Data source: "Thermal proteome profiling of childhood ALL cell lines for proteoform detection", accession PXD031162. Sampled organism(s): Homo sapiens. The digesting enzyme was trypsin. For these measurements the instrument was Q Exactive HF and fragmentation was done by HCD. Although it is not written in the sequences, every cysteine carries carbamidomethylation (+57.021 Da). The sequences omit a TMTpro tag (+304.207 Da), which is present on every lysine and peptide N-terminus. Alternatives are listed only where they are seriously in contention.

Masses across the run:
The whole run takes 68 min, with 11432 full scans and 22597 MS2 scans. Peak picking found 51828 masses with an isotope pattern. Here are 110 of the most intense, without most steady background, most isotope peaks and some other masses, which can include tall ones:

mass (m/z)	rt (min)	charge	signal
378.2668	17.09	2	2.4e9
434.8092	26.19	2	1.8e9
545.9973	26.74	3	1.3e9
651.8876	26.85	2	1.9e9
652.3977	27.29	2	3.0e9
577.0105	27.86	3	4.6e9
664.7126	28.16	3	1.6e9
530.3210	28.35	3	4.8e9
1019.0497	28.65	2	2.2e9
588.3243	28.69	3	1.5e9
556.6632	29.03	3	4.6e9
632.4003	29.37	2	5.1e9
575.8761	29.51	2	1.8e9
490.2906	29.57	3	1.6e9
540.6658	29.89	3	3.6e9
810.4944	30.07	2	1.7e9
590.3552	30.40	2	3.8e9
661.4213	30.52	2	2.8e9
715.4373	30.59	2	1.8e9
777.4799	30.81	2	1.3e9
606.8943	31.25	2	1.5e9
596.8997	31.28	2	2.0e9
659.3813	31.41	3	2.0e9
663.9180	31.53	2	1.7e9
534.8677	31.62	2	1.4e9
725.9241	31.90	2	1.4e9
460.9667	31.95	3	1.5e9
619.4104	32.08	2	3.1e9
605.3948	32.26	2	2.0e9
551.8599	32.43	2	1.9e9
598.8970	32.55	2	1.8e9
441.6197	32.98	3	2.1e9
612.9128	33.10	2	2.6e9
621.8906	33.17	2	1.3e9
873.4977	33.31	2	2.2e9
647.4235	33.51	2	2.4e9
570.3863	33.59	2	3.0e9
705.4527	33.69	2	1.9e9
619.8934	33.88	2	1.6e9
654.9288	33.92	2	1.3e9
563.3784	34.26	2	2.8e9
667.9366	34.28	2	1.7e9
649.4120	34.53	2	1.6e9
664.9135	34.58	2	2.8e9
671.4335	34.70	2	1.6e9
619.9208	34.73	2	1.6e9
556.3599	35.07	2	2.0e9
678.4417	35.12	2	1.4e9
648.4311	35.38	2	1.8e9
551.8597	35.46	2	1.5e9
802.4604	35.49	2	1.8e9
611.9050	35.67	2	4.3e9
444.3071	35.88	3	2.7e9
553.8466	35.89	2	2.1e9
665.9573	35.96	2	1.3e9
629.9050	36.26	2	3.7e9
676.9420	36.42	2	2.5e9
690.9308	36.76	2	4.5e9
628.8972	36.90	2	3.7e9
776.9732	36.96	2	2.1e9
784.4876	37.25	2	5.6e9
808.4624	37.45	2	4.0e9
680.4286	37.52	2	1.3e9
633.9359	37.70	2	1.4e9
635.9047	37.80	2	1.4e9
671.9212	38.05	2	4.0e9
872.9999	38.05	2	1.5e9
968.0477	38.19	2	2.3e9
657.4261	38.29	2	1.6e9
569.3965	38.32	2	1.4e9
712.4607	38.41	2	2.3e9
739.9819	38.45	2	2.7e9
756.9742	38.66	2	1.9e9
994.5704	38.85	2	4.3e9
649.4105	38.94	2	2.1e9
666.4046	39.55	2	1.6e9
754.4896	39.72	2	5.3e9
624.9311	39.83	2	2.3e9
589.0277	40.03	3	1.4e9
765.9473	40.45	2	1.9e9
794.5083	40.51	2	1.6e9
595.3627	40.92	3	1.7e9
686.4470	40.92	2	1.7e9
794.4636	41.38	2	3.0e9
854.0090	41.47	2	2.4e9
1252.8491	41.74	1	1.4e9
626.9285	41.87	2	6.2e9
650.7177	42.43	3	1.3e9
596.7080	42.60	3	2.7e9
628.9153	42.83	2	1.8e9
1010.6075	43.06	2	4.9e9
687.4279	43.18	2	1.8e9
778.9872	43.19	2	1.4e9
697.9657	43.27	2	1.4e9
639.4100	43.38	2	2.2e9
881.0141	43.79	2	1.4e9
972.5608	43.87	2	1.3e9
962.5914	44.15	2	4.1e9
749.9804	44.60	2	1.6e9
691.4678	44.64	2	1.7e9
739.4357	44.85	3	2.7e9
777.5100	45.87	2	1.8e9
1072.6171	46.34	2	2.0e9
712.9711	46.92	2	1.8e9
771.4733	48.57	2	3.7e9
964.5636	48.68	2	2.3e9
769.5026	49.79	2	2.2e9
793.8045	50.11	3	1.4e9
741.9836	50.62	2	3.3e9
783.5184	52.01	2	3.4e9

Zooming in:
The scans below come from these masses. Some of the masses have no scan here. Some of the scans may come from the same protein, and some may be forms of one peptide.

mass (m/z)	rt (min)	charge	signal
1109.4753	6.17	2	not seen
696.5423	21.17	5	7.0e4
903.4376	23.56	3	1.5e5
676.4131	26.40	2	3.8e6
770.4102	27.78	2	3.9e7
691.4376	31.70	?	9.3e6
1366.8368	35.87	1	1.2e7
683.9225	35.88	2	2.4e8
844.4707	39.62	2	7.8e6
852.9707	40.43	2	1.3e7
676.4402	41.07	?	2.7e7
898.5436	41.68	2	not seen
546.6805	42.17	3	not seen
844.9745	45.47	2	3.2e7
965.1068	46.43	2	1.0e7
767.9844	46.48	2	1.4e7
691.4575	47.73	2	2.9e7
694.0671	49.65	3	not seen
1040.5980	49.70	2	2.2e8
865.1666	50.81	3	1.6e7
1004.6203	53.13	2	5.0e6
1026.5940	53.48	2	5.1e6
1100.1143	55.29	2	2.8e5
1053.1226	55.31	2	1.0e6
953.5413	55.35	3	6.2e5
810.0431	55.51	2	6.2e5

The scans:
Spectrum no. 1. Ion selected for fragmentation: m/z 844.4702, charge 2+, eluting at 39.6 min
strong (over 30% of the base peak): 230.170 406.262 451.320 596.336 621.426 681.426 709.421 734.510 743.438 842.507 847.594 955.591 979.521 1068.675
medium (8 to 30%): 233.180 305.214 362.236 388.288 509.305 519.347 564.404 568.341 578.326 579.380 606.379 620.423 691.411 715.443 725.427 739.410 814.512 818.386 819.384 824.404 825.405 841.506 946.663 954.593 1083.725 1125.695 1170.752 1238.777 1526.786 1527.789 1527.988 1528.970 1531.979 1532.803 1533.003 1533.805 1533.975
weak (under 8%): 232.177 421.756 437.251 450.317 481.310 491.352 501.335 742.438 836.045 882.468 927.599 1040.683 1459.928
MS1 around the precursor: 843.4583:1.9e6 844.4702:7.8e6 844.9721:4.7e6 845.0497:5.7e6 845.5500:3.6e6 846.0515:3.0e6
Putative IDs:
1) GFSIPE(+14.02)CQK, probability 90%
Source protein: Citrate synthase, mitochondrial (CS, O75390)
Fragment matches:
451.320	y1
579.380	y2
739.410	y3
882.468	y4
979.521	y5
362.236	b1
509.305	b2
596.336	b3
709.421	b4
578.326	b3-H2O
691.411	b4-H2O
481.310	a2
568.341	a3
681.426	a4
305.214	cleaved tag

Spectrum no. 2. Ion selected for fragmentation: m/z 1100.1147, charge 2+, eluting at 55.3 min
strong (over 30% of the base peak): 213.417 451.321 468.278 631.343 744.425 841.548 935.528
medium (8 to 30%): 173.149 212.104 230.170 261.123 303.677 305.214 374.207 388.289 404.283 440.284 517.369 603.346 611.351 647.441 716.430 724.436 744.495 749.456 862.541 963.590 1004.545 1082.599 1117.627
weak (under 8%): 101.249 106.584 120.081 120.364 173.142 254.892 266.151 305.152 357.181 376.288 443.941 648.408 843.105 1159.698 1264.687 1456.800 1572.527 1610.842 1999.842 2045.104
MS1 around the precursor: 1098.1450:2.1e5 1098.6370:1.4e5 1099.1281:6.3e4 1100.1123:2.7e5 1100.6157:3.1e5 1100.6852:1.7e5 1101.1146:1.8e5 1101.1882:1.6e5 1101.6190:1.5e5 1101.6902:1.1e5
Putative IDs:
1) YYLPYIFPNICK, probability 99%
Source protein: Ral GTPase-activating protein subunit alpha-1 (RALGAPA1, Q6GYQ0)
Fragment matches:
451.321	y1
611.351	y2
724.436	y3
935.528	y5
1082.599	y6
468.278	b1
631.343	b2
744.425	b3
1004.545	b5
1117.627	b6
1264.687	b7
440.284	a1
603.346	a2
716.430	a3
212.104	internal PN
261.123	internal PY
374.207	internal YLP
120.081	F immonium
305.214	cleaved tag

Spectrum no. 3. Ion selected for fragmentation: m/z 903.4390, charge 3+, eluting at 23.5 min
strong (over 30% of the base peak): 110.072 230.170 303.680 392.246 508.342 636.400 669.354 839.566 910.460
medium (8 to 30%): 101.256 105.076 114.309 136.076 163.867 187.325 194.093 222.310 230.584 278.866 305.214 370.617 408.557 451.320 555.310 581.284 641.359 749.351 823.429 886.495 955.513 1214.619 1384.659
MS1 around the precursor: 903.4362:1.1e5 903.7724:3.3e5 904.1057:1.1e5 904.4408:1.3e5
Putative IDs: none found

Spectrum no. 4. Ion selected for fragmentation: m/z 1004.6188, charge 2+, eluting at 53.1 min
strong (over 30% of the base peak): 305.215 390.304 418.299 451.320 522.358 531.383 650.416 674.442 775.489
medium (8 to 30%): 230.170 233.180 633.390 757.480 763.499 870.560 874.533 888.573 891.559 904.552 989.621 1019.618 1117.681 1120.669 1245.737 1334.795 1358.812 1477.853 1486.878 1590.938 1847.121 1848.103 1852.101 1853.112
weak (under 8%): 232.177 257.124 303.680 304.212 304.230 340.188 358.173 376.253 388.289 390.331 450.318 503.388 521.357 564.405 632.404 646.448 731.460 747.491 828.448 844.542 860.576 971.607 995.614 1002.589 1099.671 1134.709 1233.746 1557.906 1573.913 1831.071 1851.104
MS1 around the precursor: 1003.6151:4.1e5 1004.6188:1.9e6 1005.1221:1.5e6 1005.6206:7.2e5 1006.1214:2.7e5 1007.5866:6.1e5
Putative IDs:
1) IIE(+14.02)TLTQQLQAK, probability 90%
Source protein: Prefoldin subunit 2 (PFDN2, Q9UHV9)
Fragment matches:
451.320	y1
522.358	y2
650.416	y3
763.499	y4
891.559	y5
1019.618	y6
1120.669	y7
1233.746	y8
1334.795	y9
1477.853	y10
1590.938	y11
418.299	b1
531.383	b2
674.442	b3
775.489	b4
888.573	b5
989.621	b6
1117.681	b7
1245.737	b8
1358.812	b9
1486.878	b10
1557.906	b11
632.404	y3-H2O
633.390	y3-NH3
874.533	y5-NH3
1002.589	y6-NH3
1573.913	y11-NH3
757.480	b4-H2O
870.560	b5-H2O
971.607	b6-H2O
1099.671	b7-H2O
390.304	a1
503.388	a2
646.448	a3
747.491	a4
860.576	a5
995.614	p-H2O(2+)
257.124	internal QQ
358.173	internal TQQ
305.215	cleaved tag

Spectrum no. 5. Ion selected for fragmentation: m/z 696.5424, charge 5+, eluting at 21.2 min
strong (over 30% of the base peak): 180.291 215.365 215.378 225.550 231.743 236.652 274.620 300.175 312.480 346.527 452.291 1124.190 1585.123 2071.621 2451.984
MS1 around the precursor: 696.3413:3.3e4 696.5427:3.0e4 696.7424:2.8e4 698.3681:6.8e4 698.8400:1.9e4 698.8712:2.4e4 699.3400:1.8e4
Putative IDs: unassigned

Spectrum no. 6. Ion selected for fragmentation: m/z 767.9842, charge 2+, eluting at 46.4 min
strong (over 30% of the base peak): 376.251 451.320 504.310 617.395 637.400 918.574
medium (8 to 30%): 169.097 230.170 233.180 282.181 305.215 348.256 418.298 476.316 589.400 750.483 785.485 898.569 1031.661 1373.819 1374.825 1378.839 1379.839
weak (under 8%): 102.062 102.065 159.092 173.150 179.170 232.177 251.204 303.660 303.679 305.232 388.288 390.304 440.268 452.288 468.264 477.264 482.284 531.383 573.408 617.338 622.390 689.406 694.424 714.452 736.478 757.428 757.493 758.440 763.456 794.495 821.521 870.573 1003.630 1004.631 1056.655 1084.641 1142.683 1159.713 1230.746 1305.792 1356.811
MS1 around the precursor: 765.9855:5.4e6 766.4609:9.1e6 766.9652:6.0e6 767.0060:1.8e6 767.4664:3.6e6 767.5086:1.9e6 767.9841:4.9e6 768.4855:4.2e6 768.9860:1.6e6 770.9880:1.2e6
Putative IDs:
1) AQLPALWK, probability 99%
Source protein: Deoxyribonuclease-2-alpha (DNASE2, O00115)
Fragment matches:
451.320	y1
637.400	y2
750.483	y3
821.521	y4
918.574	y5
1031.661	y6
1159.713	y7
376.251	b1
504.310	b2
617.395	b3
714.452	b4
785.485	b5
898.569	b6
1084.641	b7
1142.683	y7-NH3
348.256	a1
476.316	a2
589.400	a3
757.493	a5
870.573	a6
1056.655	a7
169.097	internal PA
282.181	internal LPA
468.264	internal PALW
159.092	W immonium
305.215	cleaved tag

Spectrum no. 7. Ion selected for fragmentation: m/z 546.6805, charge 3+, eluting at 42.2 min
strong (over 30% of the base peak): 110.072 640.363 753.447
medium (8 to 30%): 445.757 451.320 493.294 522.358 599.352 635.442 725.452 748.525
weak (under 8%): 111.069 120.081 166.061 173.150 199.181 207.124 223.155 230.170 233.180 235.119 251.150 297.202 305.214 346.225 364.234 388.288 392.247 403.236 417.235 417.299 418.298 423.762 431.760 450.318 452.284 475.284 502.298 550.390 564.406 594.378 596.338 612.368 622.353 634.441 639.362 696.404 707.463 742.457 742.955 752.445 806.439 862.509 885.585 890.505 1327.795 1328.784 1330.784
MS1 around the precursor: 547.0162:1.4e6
Putative IDs:
1) STFLHILAK, probability 99%
Source protein: Delphilin (GRID2IP, A4D2P6)
Fragment matches:
451.320	y1
522.358	y2
635.442	y3
748.525	y4
885.585	y5
392.247	b1
493.294	b2
640.363	b3
753.447	b4
890.505	b5
445.757	b5(2+)
502.298	b6(2+)
475.284	b2-H2O
622.353	b3-H2O
612.368	a3
725.452	a4
862.509	a5
223.155	internal LH-CO
251.150	internal LH
364.234	internal LHI
110.072	H immonium
120.081	F immonium
305.214	cleaved tag

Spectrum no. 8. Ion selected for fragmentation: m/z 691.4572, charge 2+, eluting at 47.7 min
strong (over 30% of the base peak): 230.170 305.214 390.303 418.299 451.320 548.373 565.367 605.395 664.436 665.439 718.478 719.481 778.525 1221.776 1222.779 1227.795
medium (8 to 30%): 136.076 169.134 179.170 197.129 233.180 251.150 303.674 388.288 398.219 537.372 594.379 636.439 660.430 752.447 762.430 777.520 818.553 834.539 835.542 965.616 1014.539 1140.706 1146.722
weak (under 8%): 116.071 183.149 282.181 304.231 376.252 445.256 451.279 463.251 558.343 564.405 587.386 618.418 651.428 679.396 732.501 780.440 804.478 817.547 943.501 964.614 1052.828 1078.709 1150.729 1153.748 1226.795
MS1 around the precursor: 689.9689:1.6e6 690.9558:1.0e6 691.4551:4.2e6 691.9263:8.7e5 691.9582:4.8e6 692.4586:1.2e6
Putative IDs:
1) IFVLGPK, probability 90%
2) IFVIGPK, probability 10%
The sequence fits with Ile and with Leu.
Source protein: Elongation factor-like GTPase 1 (EFL1, Q7Z2Z2) (or a close relative)
Fragment matches for the first candidate:
451.320	y1
548.373	y2
605.395	y3
718.478	y4
817.547	y5
964.614	y6
418.299	b1
565.367	b2
664.436	b3
777.520	b4
834.539	b5
587.386	y3-H2O
390.303	a1
537.372	a2
636.439	a3
305.214	cleaved tag

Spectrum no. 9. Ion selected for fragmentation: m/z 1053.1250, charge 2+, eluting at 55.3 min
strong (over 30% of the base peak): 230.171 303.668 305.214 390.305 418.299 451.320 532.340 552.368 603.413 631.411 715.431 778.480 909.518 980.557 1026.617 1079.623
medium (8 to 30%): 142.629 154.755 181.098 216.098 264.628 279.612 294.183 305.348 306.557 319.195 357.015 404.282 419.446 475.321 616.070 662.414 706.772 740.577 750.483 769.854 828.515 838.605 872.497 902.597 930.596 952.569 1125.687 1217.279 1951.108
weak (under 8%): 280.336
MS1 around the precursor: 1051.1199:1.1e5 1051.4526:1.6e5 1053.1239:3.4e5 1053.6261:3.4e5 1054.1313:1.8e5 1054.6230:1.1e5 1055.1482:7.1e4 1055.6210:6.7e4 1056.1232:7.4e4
Putative IDs:
1) INVFMAVPTIYTK, probability 99%
Source protein: Malonate--CoA ligase ACSF3, mitochondrial (ACSF3, Q4G176)
Fragment matches:
451.320	y1
552.368	y2
715.431	y3
828.515	y4
1026.617	y6
1125.687	y7
418.299	b1
532.340	b2
631.411	b3
778.480	b4
909.518	b5
980.557	b6
1079.623	b7
390.305	a1
603.413	a3
750.483	a4
305.214	cleaved tag

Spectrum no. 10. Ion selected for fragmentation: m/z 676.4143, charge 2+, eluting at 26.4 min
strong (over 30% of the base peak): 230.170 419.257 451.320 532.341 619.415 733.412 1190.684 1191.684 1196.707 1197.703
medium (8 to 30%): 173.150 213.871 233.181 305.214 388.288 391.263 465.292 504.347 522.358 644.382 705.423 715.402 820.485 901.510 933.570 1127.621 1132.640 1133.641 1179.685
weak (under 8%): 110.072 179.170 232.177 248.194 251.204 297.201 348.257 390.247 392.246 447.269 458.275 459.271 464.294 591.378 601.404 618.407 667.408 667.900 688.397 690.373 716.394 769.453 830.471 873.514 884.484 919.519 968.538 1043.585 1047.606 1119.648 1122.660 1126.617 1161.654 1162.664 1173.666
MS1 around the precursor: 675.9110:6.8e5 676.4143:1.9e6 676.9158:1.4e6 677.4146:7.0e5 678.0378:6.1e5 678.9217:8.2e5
Putative IDs:
1) NLSNPAK, probability 90%
Source protein: U4/U6 small nuclear ribonucleoprotein Prp3 (PRPF3, O43395)
Fragment matches:
451.320	y1
522.358	y2
619.415	y3
820.485	y5
933.570	y6
419.257	b1
532.341	b2
733.412	b4
830.471	b5
901.510	b6
601.404	y3-H2O
715.402	b4-H2O
716.394	b4-NH3
884.484	b6-NH3
391.263	a1
504.347	a2
591.378	a3
705.423	a4
873.514	a6
667.408	p-H2O(2+)
667.900	p-NH3(2+)
305.214	cleaved tag

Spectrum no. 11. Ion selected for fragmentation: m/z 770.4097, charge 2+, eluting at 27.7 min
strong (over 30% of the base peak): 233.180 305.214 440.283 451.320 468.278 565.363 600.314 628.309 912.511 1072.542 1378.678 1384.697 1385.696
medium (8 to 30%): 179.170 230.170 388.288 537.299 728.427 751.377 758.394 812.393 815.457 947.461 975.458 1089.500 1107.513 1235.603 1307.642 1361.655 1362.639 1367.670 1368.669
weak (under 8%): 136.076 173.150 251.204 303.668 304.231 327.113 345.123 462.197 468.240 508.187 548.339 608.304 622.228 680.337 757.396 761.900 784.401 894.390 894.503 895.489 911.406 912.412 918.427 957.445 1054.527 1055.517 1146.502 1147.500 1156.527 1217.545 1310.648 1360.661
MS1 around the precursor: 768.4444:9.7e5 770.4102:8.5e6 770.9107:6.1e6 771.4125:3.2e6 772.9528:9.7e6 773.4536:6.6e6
Putative IDs:
1) YCPSYNK, probability 99%
Source protein: Abasic site processing protein HMCES (HMCES, Q96FZ2)
Fragment matches:
451.320	y1
565.363	y2
728.427	y3
815.457	y4
912.511	y5
1072.542	y6
468.278	b1
628.309	b2
812.393	b4
975.458	b5
1089.500	b6
548.339	y2-NH3
894.503	y5-H2O
895.489	y5-NH3
1054.527	y6-H2O
1055.517	y6-NH3
957.445	b5-H2O
440.283	a1
600.314	a2
784.401	a4
947.461	a5
761.900	p-NH3(2+)
327.113	internal CPS-H2O
345.123	internal CPS
462.197	internal PSYN
508.187	internal CPSY
136.076	Y immonium
305.214	cleaved tag

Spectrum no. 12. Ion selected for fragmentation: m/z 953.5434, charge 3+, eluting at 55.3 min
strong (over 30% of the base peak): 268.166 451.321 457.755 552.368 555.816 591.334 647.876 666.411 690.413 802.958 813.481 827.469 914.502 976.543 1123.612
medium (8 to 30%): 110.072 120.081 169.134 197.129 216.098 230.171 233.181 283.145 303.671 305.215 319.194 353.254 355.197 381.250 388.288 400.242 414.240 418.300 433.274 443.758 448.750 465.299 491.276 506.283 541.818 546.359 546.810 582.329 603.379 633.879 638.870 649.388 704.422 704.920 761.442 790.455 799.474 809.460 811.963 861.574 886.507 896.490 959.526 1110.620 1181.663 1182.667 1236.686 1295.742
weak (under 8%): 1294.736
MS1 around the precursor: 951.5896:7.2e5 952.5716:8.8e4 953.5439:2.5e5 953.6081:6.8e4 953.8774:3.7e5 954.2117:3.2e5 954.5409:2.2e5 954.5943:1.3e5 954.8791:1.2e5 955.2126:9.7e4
Putative IDs:
1) QLGSHSPVALLNTLFYFNTK, probability 99%
Source protein: Zinc finger MYM-type protein 2 (ZMYM2, Q9UBW7)
Fragment matches:
451.321	y1
552.368	y2
666.411	y3
813.481	y4
976.543	y5
1123.612	y6
1236.686	y7
433.274	b1
546.359	b2
603.379	b3
690.413	b4
827.469	b5
414.240	b5(2+)
914.502	b6
457.755	b6(2+)
506.283	b7(2+)
1110.620	b8
555.816	b8(2+)
1181.663	b9
591.334	b9(2+)
1294.736	b10
647.876	b10(2+)
704.422	b11(2+)
761.442	b12(2+)
811.963	b13(2+)
649.388	y3-NH3
959.526	y5-NH3
809.460	b5-H2O
896.490	b6-H2O
448.750	b6-H2O(2+)
546.810	b8-H2O(2+)
582.329	b9-H2O(2+)
638.870	b10-H2O(2+)
802.958	b13-H2O(2+)
799.474	a5
886.507	a6
169.134	internal PV-CO
197.129	internal PV
216.098	internal NT
268.166	internal PVA
355.197	internal SPVA
381.250	internal PVAL
110.072	H immonium
120.081	F immonium
305.215	cleaved tag
704.920	b11(2+) 13C
1182.667	b9 13C
1295.742	b10 13C

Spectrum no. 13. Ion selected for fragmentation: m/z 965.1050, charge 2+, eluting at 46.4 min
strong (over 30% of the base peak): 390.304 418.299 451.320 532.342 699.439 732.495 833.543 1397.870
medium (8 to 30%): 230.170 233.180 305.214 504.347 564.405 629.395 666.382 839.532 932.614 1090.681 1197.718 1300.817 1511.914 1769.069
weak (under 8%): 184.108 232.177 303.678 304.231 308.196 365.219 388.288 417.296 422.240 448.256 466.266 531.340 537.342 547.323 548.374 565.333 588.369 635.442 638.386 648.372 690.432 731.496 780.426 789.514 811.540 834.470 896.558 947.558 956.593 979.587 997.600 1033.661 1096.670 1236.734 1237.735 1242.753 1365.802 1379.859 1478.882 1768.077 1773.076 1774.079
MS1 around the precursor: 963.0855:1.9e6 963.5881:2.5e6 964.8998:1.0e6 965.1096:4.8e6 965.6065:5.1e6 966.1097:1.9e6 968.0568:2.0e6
Putative IDs:
1) INPPIGTVTPALK, probability 99%
Source protein: Polymerase delta-interacting protein 3 (POLDIP3, Q9BY77)
Fragment matches:
451.320	y1
564.405	y2
635.442	y3
732.495	y4
833.543	y5
932.614	y6
1033.661	y7
1090.681	y8
1300.817	y10
1397.870	y11
699.439	y11(2+)
1511.914	y12
418.299	b1
532.342	b2
629.395	b3
839.532	b5
896.558	b6
997.600	b7
1096.670	b8
1197.718	b9
1365.802	b11
1478.882	b12
1379.859	y11-H2O
690.432	y11-H2O(2+)
979.587	b7-H2O
390.304	a1
504.347	a2
811.540	a5
956.593	p-NH3(2+)
308.196	internal PPI
365.219	internal PPIG
422.240	internal NPPI
466.266	internal PPIGT
565.333	internal PPIGTV
305.214	cleaved tag

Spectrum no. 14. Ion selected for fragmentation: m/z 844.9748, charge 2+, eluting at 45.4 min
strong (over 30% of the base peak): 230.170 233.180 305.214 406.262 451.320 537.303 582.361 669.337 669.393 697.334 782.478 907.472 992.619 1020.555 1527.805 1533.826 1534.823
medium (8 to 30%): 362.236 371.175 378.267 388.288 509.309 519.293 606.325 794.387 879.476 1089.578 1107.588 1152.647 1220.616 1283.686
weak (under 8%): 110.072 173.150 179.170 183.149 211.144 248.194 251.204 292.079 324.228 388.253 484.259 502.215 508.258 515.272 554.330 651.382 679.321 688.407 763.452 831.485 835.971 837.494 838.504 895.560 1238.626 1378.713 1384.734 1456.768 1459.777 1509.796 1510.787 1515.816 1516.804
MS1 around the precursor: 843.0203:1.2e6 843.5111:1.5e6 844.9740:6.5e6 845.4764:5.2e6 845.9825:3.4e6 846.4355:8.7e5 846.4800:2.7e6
Putative IDs:
1) TMCPLLSMK, probability 99%
Source protein: Condensin complex subunit 2 (NCAPH, Q15003)
Fragment matches:
451.320	y1
582.361	y2
669.393	y3
782.478	y4
895.560	y5
992.619	y6
1152.647	y7
1283.686	y8
406.262	b1
537.303	b2
697.334	b3
794.387	b4
907.472	b5
1020.555	b6
1107.588	b7
1238.626	b8
651.382	y3-H2O
519.293	b2-H2O
679.321	b3-H2O
1089.578	b7-H2O
1220.616	b8-H2O
378.267	a1
509.309	a2
669.337	a3
879.476	a5
835.971	p-H2O(2+)
183.149	internal PL-CO
211.144	internal PL
292.079	internal MC
324.228	internal PLL
371.175	internal CPL
484.259	internal CPLL
502.215	internal MCPL
305.214	cleaved tag

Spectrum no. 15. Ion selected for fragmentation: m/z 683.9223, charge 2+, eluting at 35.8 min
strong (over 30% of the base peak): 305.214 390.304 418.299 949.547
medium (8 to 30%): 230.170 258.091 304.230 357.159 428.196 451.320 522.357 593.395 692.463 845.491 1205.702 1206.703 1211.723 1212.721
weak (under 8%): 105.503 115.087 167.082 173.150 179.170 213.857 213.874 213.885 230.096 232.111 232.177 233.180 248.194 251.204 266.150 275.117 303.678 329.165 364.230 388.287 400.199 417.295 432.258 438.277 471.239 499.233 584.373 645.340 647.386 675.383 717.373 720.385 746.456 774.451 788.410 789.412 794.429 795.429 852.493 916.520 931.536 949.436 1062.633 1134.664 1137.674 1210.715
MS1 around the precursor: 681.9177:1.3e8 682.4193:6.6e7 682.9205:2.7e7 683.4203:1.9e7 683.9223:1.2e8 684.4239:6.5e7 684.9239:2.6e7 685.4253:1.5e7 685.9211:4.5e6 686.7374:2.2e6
Putative IDs:
1) LPCVAAK, probability 99%
Source protein: Citrate synthase, mitochondrial (CS, O75390)
Fragment matches:
451.320	y1
522.357	y2
593.395	y3
692.463	y4
852.493	y5
949.547	y6
418.299	b1
675.383	b3
774.451	b4
845.491	b5
916.520	b6
390.304	a1
647.386	a3
746.456	a4
230.096	internal PC-CO
258.091	internal PC
357.159	internal PCV
428.196	internal PCVA
499.233	internal PCVAA
305.214	cleaved tag

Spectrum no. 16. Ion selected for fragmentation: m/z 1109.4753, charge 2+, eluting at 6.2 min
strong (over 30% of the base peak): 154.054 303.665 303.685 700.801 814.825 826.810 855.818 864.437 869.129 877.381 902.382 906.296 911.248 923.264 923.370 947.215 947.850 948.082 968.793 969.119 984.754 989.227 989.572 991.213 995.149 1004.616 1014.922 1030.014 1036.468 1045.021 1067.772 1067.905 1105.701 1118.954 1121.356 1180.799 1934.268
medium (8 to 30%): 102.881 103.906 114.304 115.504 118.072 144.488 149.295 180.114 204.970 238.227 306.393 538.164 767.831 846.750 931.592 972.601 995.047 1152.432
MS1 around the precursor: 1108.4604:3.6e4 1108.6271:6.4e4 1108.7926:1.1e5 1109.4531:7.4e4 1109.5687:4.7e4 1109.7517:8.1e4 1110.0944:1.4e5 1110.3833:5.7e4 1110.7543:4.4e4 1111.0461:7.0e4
Putative IDs: unknown

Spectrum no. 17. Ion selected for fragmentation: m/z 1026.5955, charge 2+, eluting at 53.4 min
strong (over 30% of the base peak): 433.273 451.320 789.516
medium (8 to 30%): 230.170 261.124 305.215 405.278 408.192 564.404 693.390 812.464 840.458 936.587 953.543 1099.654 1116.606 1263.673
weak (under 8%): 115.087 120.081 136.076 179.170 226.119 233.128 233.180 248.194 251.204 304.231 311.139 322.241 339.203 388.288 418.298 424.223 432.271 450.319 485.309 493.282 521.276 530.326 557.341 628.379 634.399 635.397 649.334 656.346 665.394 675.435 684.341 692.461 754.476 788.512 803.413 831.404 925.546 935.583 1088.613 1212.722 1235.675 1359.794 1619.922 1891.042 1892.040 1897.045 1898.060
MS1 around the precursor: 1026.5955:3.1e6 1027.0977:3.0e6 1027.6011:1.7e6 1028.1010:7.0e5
Putative IDs:
1) QPYFIYFPQIK, probability 99%
Source protein: Abasic site processing protein HMCES (HMCES, Q96FZ2)
Fragment matches:
451.320	y1
564.404	y2
692.461	y3
789.516	y4
936.587	y5
1099.654	y6
1212.722	y7
1359.794	y8
1619.922	y10
433.273	b1
530.326	b2
693.390	b3
840.458	b4
953.543	b5
1116.606	b6
1263.673	b7
675.435	y3-NH3
405.278	a1
665.394	a3
812.464	a4
925.546	a5
1088.613	a6
1235.675	a7
226.119	internal PQ
233.128	internal PY-CO
261.124	internal PY
311.139	internal YF
339.203	internal PQI
408.192	internal PYF
424.223	internal YFI
521.276	internal PYFI
684.341	internal PYFIY
831.404	internal PYFIYF
120.081	F immonium
136.076	Y immonium
305.215	cleaved tag

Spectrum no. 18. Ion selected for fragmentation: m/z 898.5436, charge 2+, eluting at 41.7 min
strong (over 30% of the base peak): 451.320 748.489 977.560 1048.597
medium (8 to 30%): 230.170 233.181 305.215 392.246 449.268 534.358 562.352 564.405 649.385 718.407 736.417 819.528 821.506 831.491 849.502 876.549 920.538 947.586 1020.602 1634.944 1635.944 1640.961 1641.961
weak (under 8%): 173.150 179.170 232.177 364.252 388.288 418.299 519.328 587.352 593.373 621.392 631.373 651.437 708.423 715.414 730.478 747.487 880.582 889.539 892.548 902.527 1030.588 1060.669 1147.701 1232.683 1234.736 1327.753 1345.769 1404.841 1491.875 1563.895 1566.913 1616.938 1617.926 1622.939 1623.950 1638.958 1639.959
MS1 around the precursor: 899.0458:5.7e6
Putative IDs:
1) SGLSSLAGAPSLK, probability 99%
Source protein: Centrosomal protein 43 (CEP43, O95684)
Fragment matches:
451.320	y1
564.405	y2
651.437	y3
748.489	y4
819.528	y5
876.549	y6
947.586	y7
1060.669	y8
1147.701	y9
1234.736	y10
1404.841	y12
392.246	b1
449.268	b2
562.352	b3
649.385	b4
736.417	b5
849.502	b6
920.538	b7
977.560	b8
1048.597	b9
1232.683	b11
1345.769	b12
730.478	y4-H2O
631.373	b4-H2O
718.407	b5-H2O
831.491	b6-H2O
902.527	b7-H2O
1030.588	b9-H2O
1327.753	b12-H2O
364.252	a1
534.358	a3
621.392	a4
708.423	a5
821.506	a6
892.548	a7
1020.602	a9
889.539	p-H2O(2+)
305.215	cleaved tag

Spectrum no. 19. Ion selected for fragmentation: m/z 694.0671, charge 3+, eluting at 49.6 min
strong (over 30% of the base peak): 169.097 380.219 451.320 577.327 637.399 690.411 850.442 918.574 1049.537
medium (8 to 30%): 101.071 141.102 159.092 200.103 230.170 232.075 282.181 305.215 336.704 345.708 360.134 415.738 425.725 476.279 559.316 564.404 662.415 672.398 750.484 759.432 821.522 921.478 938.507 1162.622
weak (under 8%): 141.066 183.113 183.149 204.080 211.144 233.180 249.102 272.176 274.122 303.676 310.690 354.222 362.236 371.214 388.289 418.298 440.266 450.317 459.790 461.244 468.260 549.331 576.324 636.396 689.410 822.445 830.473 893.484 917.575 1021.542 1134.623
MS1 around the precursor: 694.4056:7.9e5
Compared with scan 6, this peptide measures about 545.23 Da heavier. Shared peaks include scan 6's y1, y2, y3, y4 and y5. Shifted by that mass: scan 6's b1 to 921.478 (b7 here), b2 to 1049.537 (b8 here), b3 to 1162.622 (b9 here).
Putative IDs:
1) GGGTLCAQLPALWK, probability 99%
Source protein: Deoxyribonuclease-2-alpha (DNASE2, O00115)
Fragment matches:
451.320	y1
637.399	y2
750.484	y3
821.522	y4
918.574	y5
459.790	y5(2+)
362.236	b1
476.279	b3
577.327	b4
690.411	b5
850.442	b6
921.478	b7
1049.537	b8
1162.622	b9
310.690	y2-NH3(2+)
559.316	b4-H2O
672.398	b5-H2O
549.331	a4
662.415	a5
822.445	a6
893.484	a7
1021.542	a8
1134.623	a9
141.102	internal PA-CO
169.097	internal PA
183.149	internal LP-CO
200.103	internal AQ
204.080	internal CA-CO
211.144	internal LP
232.075	internal CA
274.122	internal LC
282.181	internal LPA
360.134	internal CAQ
468.260	internal PALW
101.071	Q immonium
159.092	W immonium
305.215	cleaved tag

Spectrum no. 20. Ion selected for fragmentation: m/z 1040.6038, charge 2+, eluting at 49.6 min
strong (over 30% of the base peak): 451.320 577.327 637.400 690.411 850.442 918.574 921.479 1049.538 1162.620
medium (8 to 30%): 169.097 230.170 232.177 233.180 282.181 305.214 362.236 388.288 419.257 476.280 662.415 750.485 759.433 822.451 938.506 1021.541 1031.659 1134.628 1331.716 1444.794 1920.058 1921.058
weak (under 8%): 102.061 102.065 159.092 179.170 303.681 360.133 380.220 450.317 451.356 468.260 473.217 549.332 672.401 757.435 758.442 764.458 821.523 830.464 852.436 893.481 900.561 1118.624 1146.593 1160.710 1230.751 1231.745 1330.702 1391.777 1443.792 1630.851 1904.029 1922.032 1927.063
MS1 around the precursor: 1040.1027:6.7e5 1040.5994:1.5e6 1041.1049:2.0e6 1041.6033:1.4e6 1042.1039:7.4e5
The same neutral mass as scan 19, in a different charge state and at about the same time. The peaks in common include scan 19's b7, b8, b9, y1, y2, y3, y4 and y5.
Putative IDs:
1) GGGTLCAQLPALWK, probability 90%
Source protein: Deoxyribonuclease-2-alpha (DNASE2, O00115)
Fragment matches:
451.320	y1
637.400	y2
750.485	y3
821.523	y4
918.574	y5
1031.659	y6
1230.751	y8
362.236	b1
419.257	b2
476.280	b3
577.327	b4
690.411	b5
850.442	b6
921.479	b7
1049.538	b8
1162.620	b9
1330.702	b11
1443.792	b12
672.401	b5-H2O
549.332	a4
662.415	a5
822.451	a6
893.481	a7
1021.541	a8
1134.628	a9
169.097	internal PA
282.181	internal LPA
360.133	internal CAQ
468.260	internal PALW
473.217	internal LCAQ
159.092	W immonium
305.214	cleaved tag
1231.745	y8 13C
1331.716	b11 13C
1444.794	b12 13C

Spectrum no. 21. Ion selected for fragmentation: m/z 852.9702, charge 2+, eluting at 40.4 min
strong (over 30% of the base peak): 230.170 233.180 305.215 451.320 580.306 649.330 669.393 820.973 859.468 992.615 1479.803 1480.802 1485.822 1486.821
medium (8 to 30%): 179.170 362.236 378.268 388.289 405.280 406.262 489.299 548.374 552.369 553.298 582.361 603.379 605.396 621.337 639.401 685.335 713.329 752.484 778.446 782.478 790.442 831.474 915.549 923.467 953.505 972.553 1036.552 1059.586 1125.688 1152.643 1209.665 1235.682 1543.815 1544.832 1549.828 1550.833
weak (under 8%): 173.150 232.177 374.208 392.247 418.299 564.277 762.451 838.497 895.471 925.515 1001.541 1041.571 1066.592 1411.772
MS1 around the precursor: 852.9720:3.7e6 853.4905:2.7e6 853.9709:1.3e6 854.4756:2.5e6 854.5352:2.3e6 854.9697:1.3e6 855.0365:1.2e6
Against scan 14, this peptide measures about 15.99 Da heavier. Recurring here: that scan's b1, y1, y2, y3, y4, y6 and y7. Shifted by that mass: scan 14's b2 to 553.298, b3 to 713.329, b5 to 923.467, b6 to 1036.552.
Putative IDs:
1) TM(+15.99)CPLLSMK, probability 99%
Source protein: Condensin complex subunit 2 (NCAPH, Q15003)
Fragment matches:
451.320	y1
582.361	y2
669.393	y3
782.478	y4
992.615	y6
1152.643	y7
406.262	b1
553.298	b2
713.329	b3
923.467	b5
1036.552	b6
1235.682	y8-CH4SO
489.299	b2-CH4SO
649.330	b3-CH4SO
859.468	b5-CH4SO
972.553	b6-CH4SO
1059.586	b7-CH4SO
378.268	a1
685.335	a3
895.471	a5
820.973	p-CH4SO(2+)
305.215	cleaved tag

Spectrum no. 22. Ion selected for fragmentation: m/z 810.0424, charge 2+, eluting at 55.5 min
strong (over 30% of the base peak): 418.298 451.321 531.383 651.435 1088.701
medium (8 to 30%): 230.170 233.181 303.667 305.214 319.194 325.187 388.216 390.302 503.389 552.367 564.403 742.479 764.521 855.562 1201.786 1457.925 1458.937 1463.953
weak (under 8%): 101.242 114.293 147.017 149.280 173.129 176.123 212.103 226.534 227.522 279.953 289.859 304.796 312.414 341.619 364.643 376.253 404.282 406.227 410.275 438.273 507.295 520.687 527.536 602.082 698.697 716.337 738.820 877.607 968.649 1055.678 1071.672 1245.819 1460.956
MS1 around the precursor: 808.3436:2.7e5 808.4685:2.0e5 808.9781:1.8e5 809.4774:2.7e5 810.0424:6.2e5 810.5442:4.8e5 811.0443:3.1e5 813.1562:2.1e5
Putative IDs:
1) LLPNLLSLK, probability 99%
Source protein: Zinc finger protein 646 (ZNF646, O15015)
Fragment matches:
451.321	y1
564.403	y2
651.435	y3
764.521	y4
877.607	y5
1088.701	y7
1201.786	y8
418.298	b1
531.383	b2
742.479	b4
855.562	b5
968.649	b6
1055.678	b7
1071.672	y7-NH3
390.302	a1
503.389	a2
212.103	internal PN
325.187	internal LPN
438.273	internal LPNL
305.214	cleaved tag

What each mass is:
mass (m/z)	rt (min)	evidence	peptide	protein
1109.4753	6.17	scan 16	unknown	-
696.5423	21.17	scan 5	unknown	-
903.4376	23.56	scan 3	unknown	-
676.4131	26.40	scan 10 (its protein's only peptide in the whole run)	NLSNPAK	PRPF3 (rests on one peptide)
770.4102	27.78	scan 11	YCPSYNK	HMCES
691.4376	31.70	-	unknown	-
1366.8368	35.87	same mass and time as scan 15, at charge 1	LPCVAAK	CS
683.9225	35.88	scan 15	LPCVAAK	CS
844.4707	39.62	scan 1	GFSIPE(+14.02)CQK	CS
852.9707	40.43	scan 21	TM(+15.99)CPLLSMK	NCAPH
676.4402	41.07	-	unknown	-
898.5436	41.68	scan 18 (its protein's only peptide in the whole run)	SGLSSLAGAPSLK	CEP43 (rests on one peptide)
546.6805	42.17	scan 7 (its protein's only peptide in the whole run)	STFLHILAK	GRID2IP (rests on one peptide)
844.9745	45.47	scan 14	TMCPLLSMK	NCAPH
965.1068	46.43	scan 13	INPPIGTVTPALK	POLDIP3
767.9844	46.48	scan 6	AQLPALWK	DNASE2
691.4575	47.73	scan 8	IFVLGPK	EFL1 (or a close relative)
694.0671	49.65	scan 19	GGGTLCAQLPALWK	DNASE2
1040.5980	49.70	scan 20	GGGTLCAQLPALWK	DNASE2
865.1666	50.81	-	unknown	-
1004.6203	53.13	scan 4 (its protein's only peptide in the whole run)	IIE(+14.02)TLTQQLQAK	PFDN2 (rests on one peptide)
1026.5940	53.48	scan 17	QPYFIYFPQIK	HMCES
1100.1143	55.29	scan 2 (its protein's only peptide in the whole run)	YYLPYIFPNICK	RALGAPA1 (rests on one peptide)
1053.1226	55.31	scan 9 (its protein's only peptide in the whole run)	INVFMAVPTIYTK	ACSF3 (rests on one peptide)
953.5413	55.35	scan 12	QLGSHSPVALLNTLFYFNTK	ZMYM2
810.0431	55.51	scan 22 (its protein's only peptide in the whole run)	LLPNLLSLK	ZNF646 (rests on one peptide)

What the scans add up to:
- Scans 1 and 15: 2 peptides of Citrate synthase, mitochondrial (CS, O75390). These scans cover residues 95-103 and 209-215 of its 466 residues.
- Scans 6, 19 and 20: 2 peptides of Deoxyribonuclease-2-alpha (DNASE2, O00115). These scans cover residues 322-335 of its 360 residues.
- Scans 11 and 17: 2 peptides of Abasic site processing protein HMCES (HMCES, Q96FZ2). These scans cover residues 38-44 and 138-148 of its 354 residues.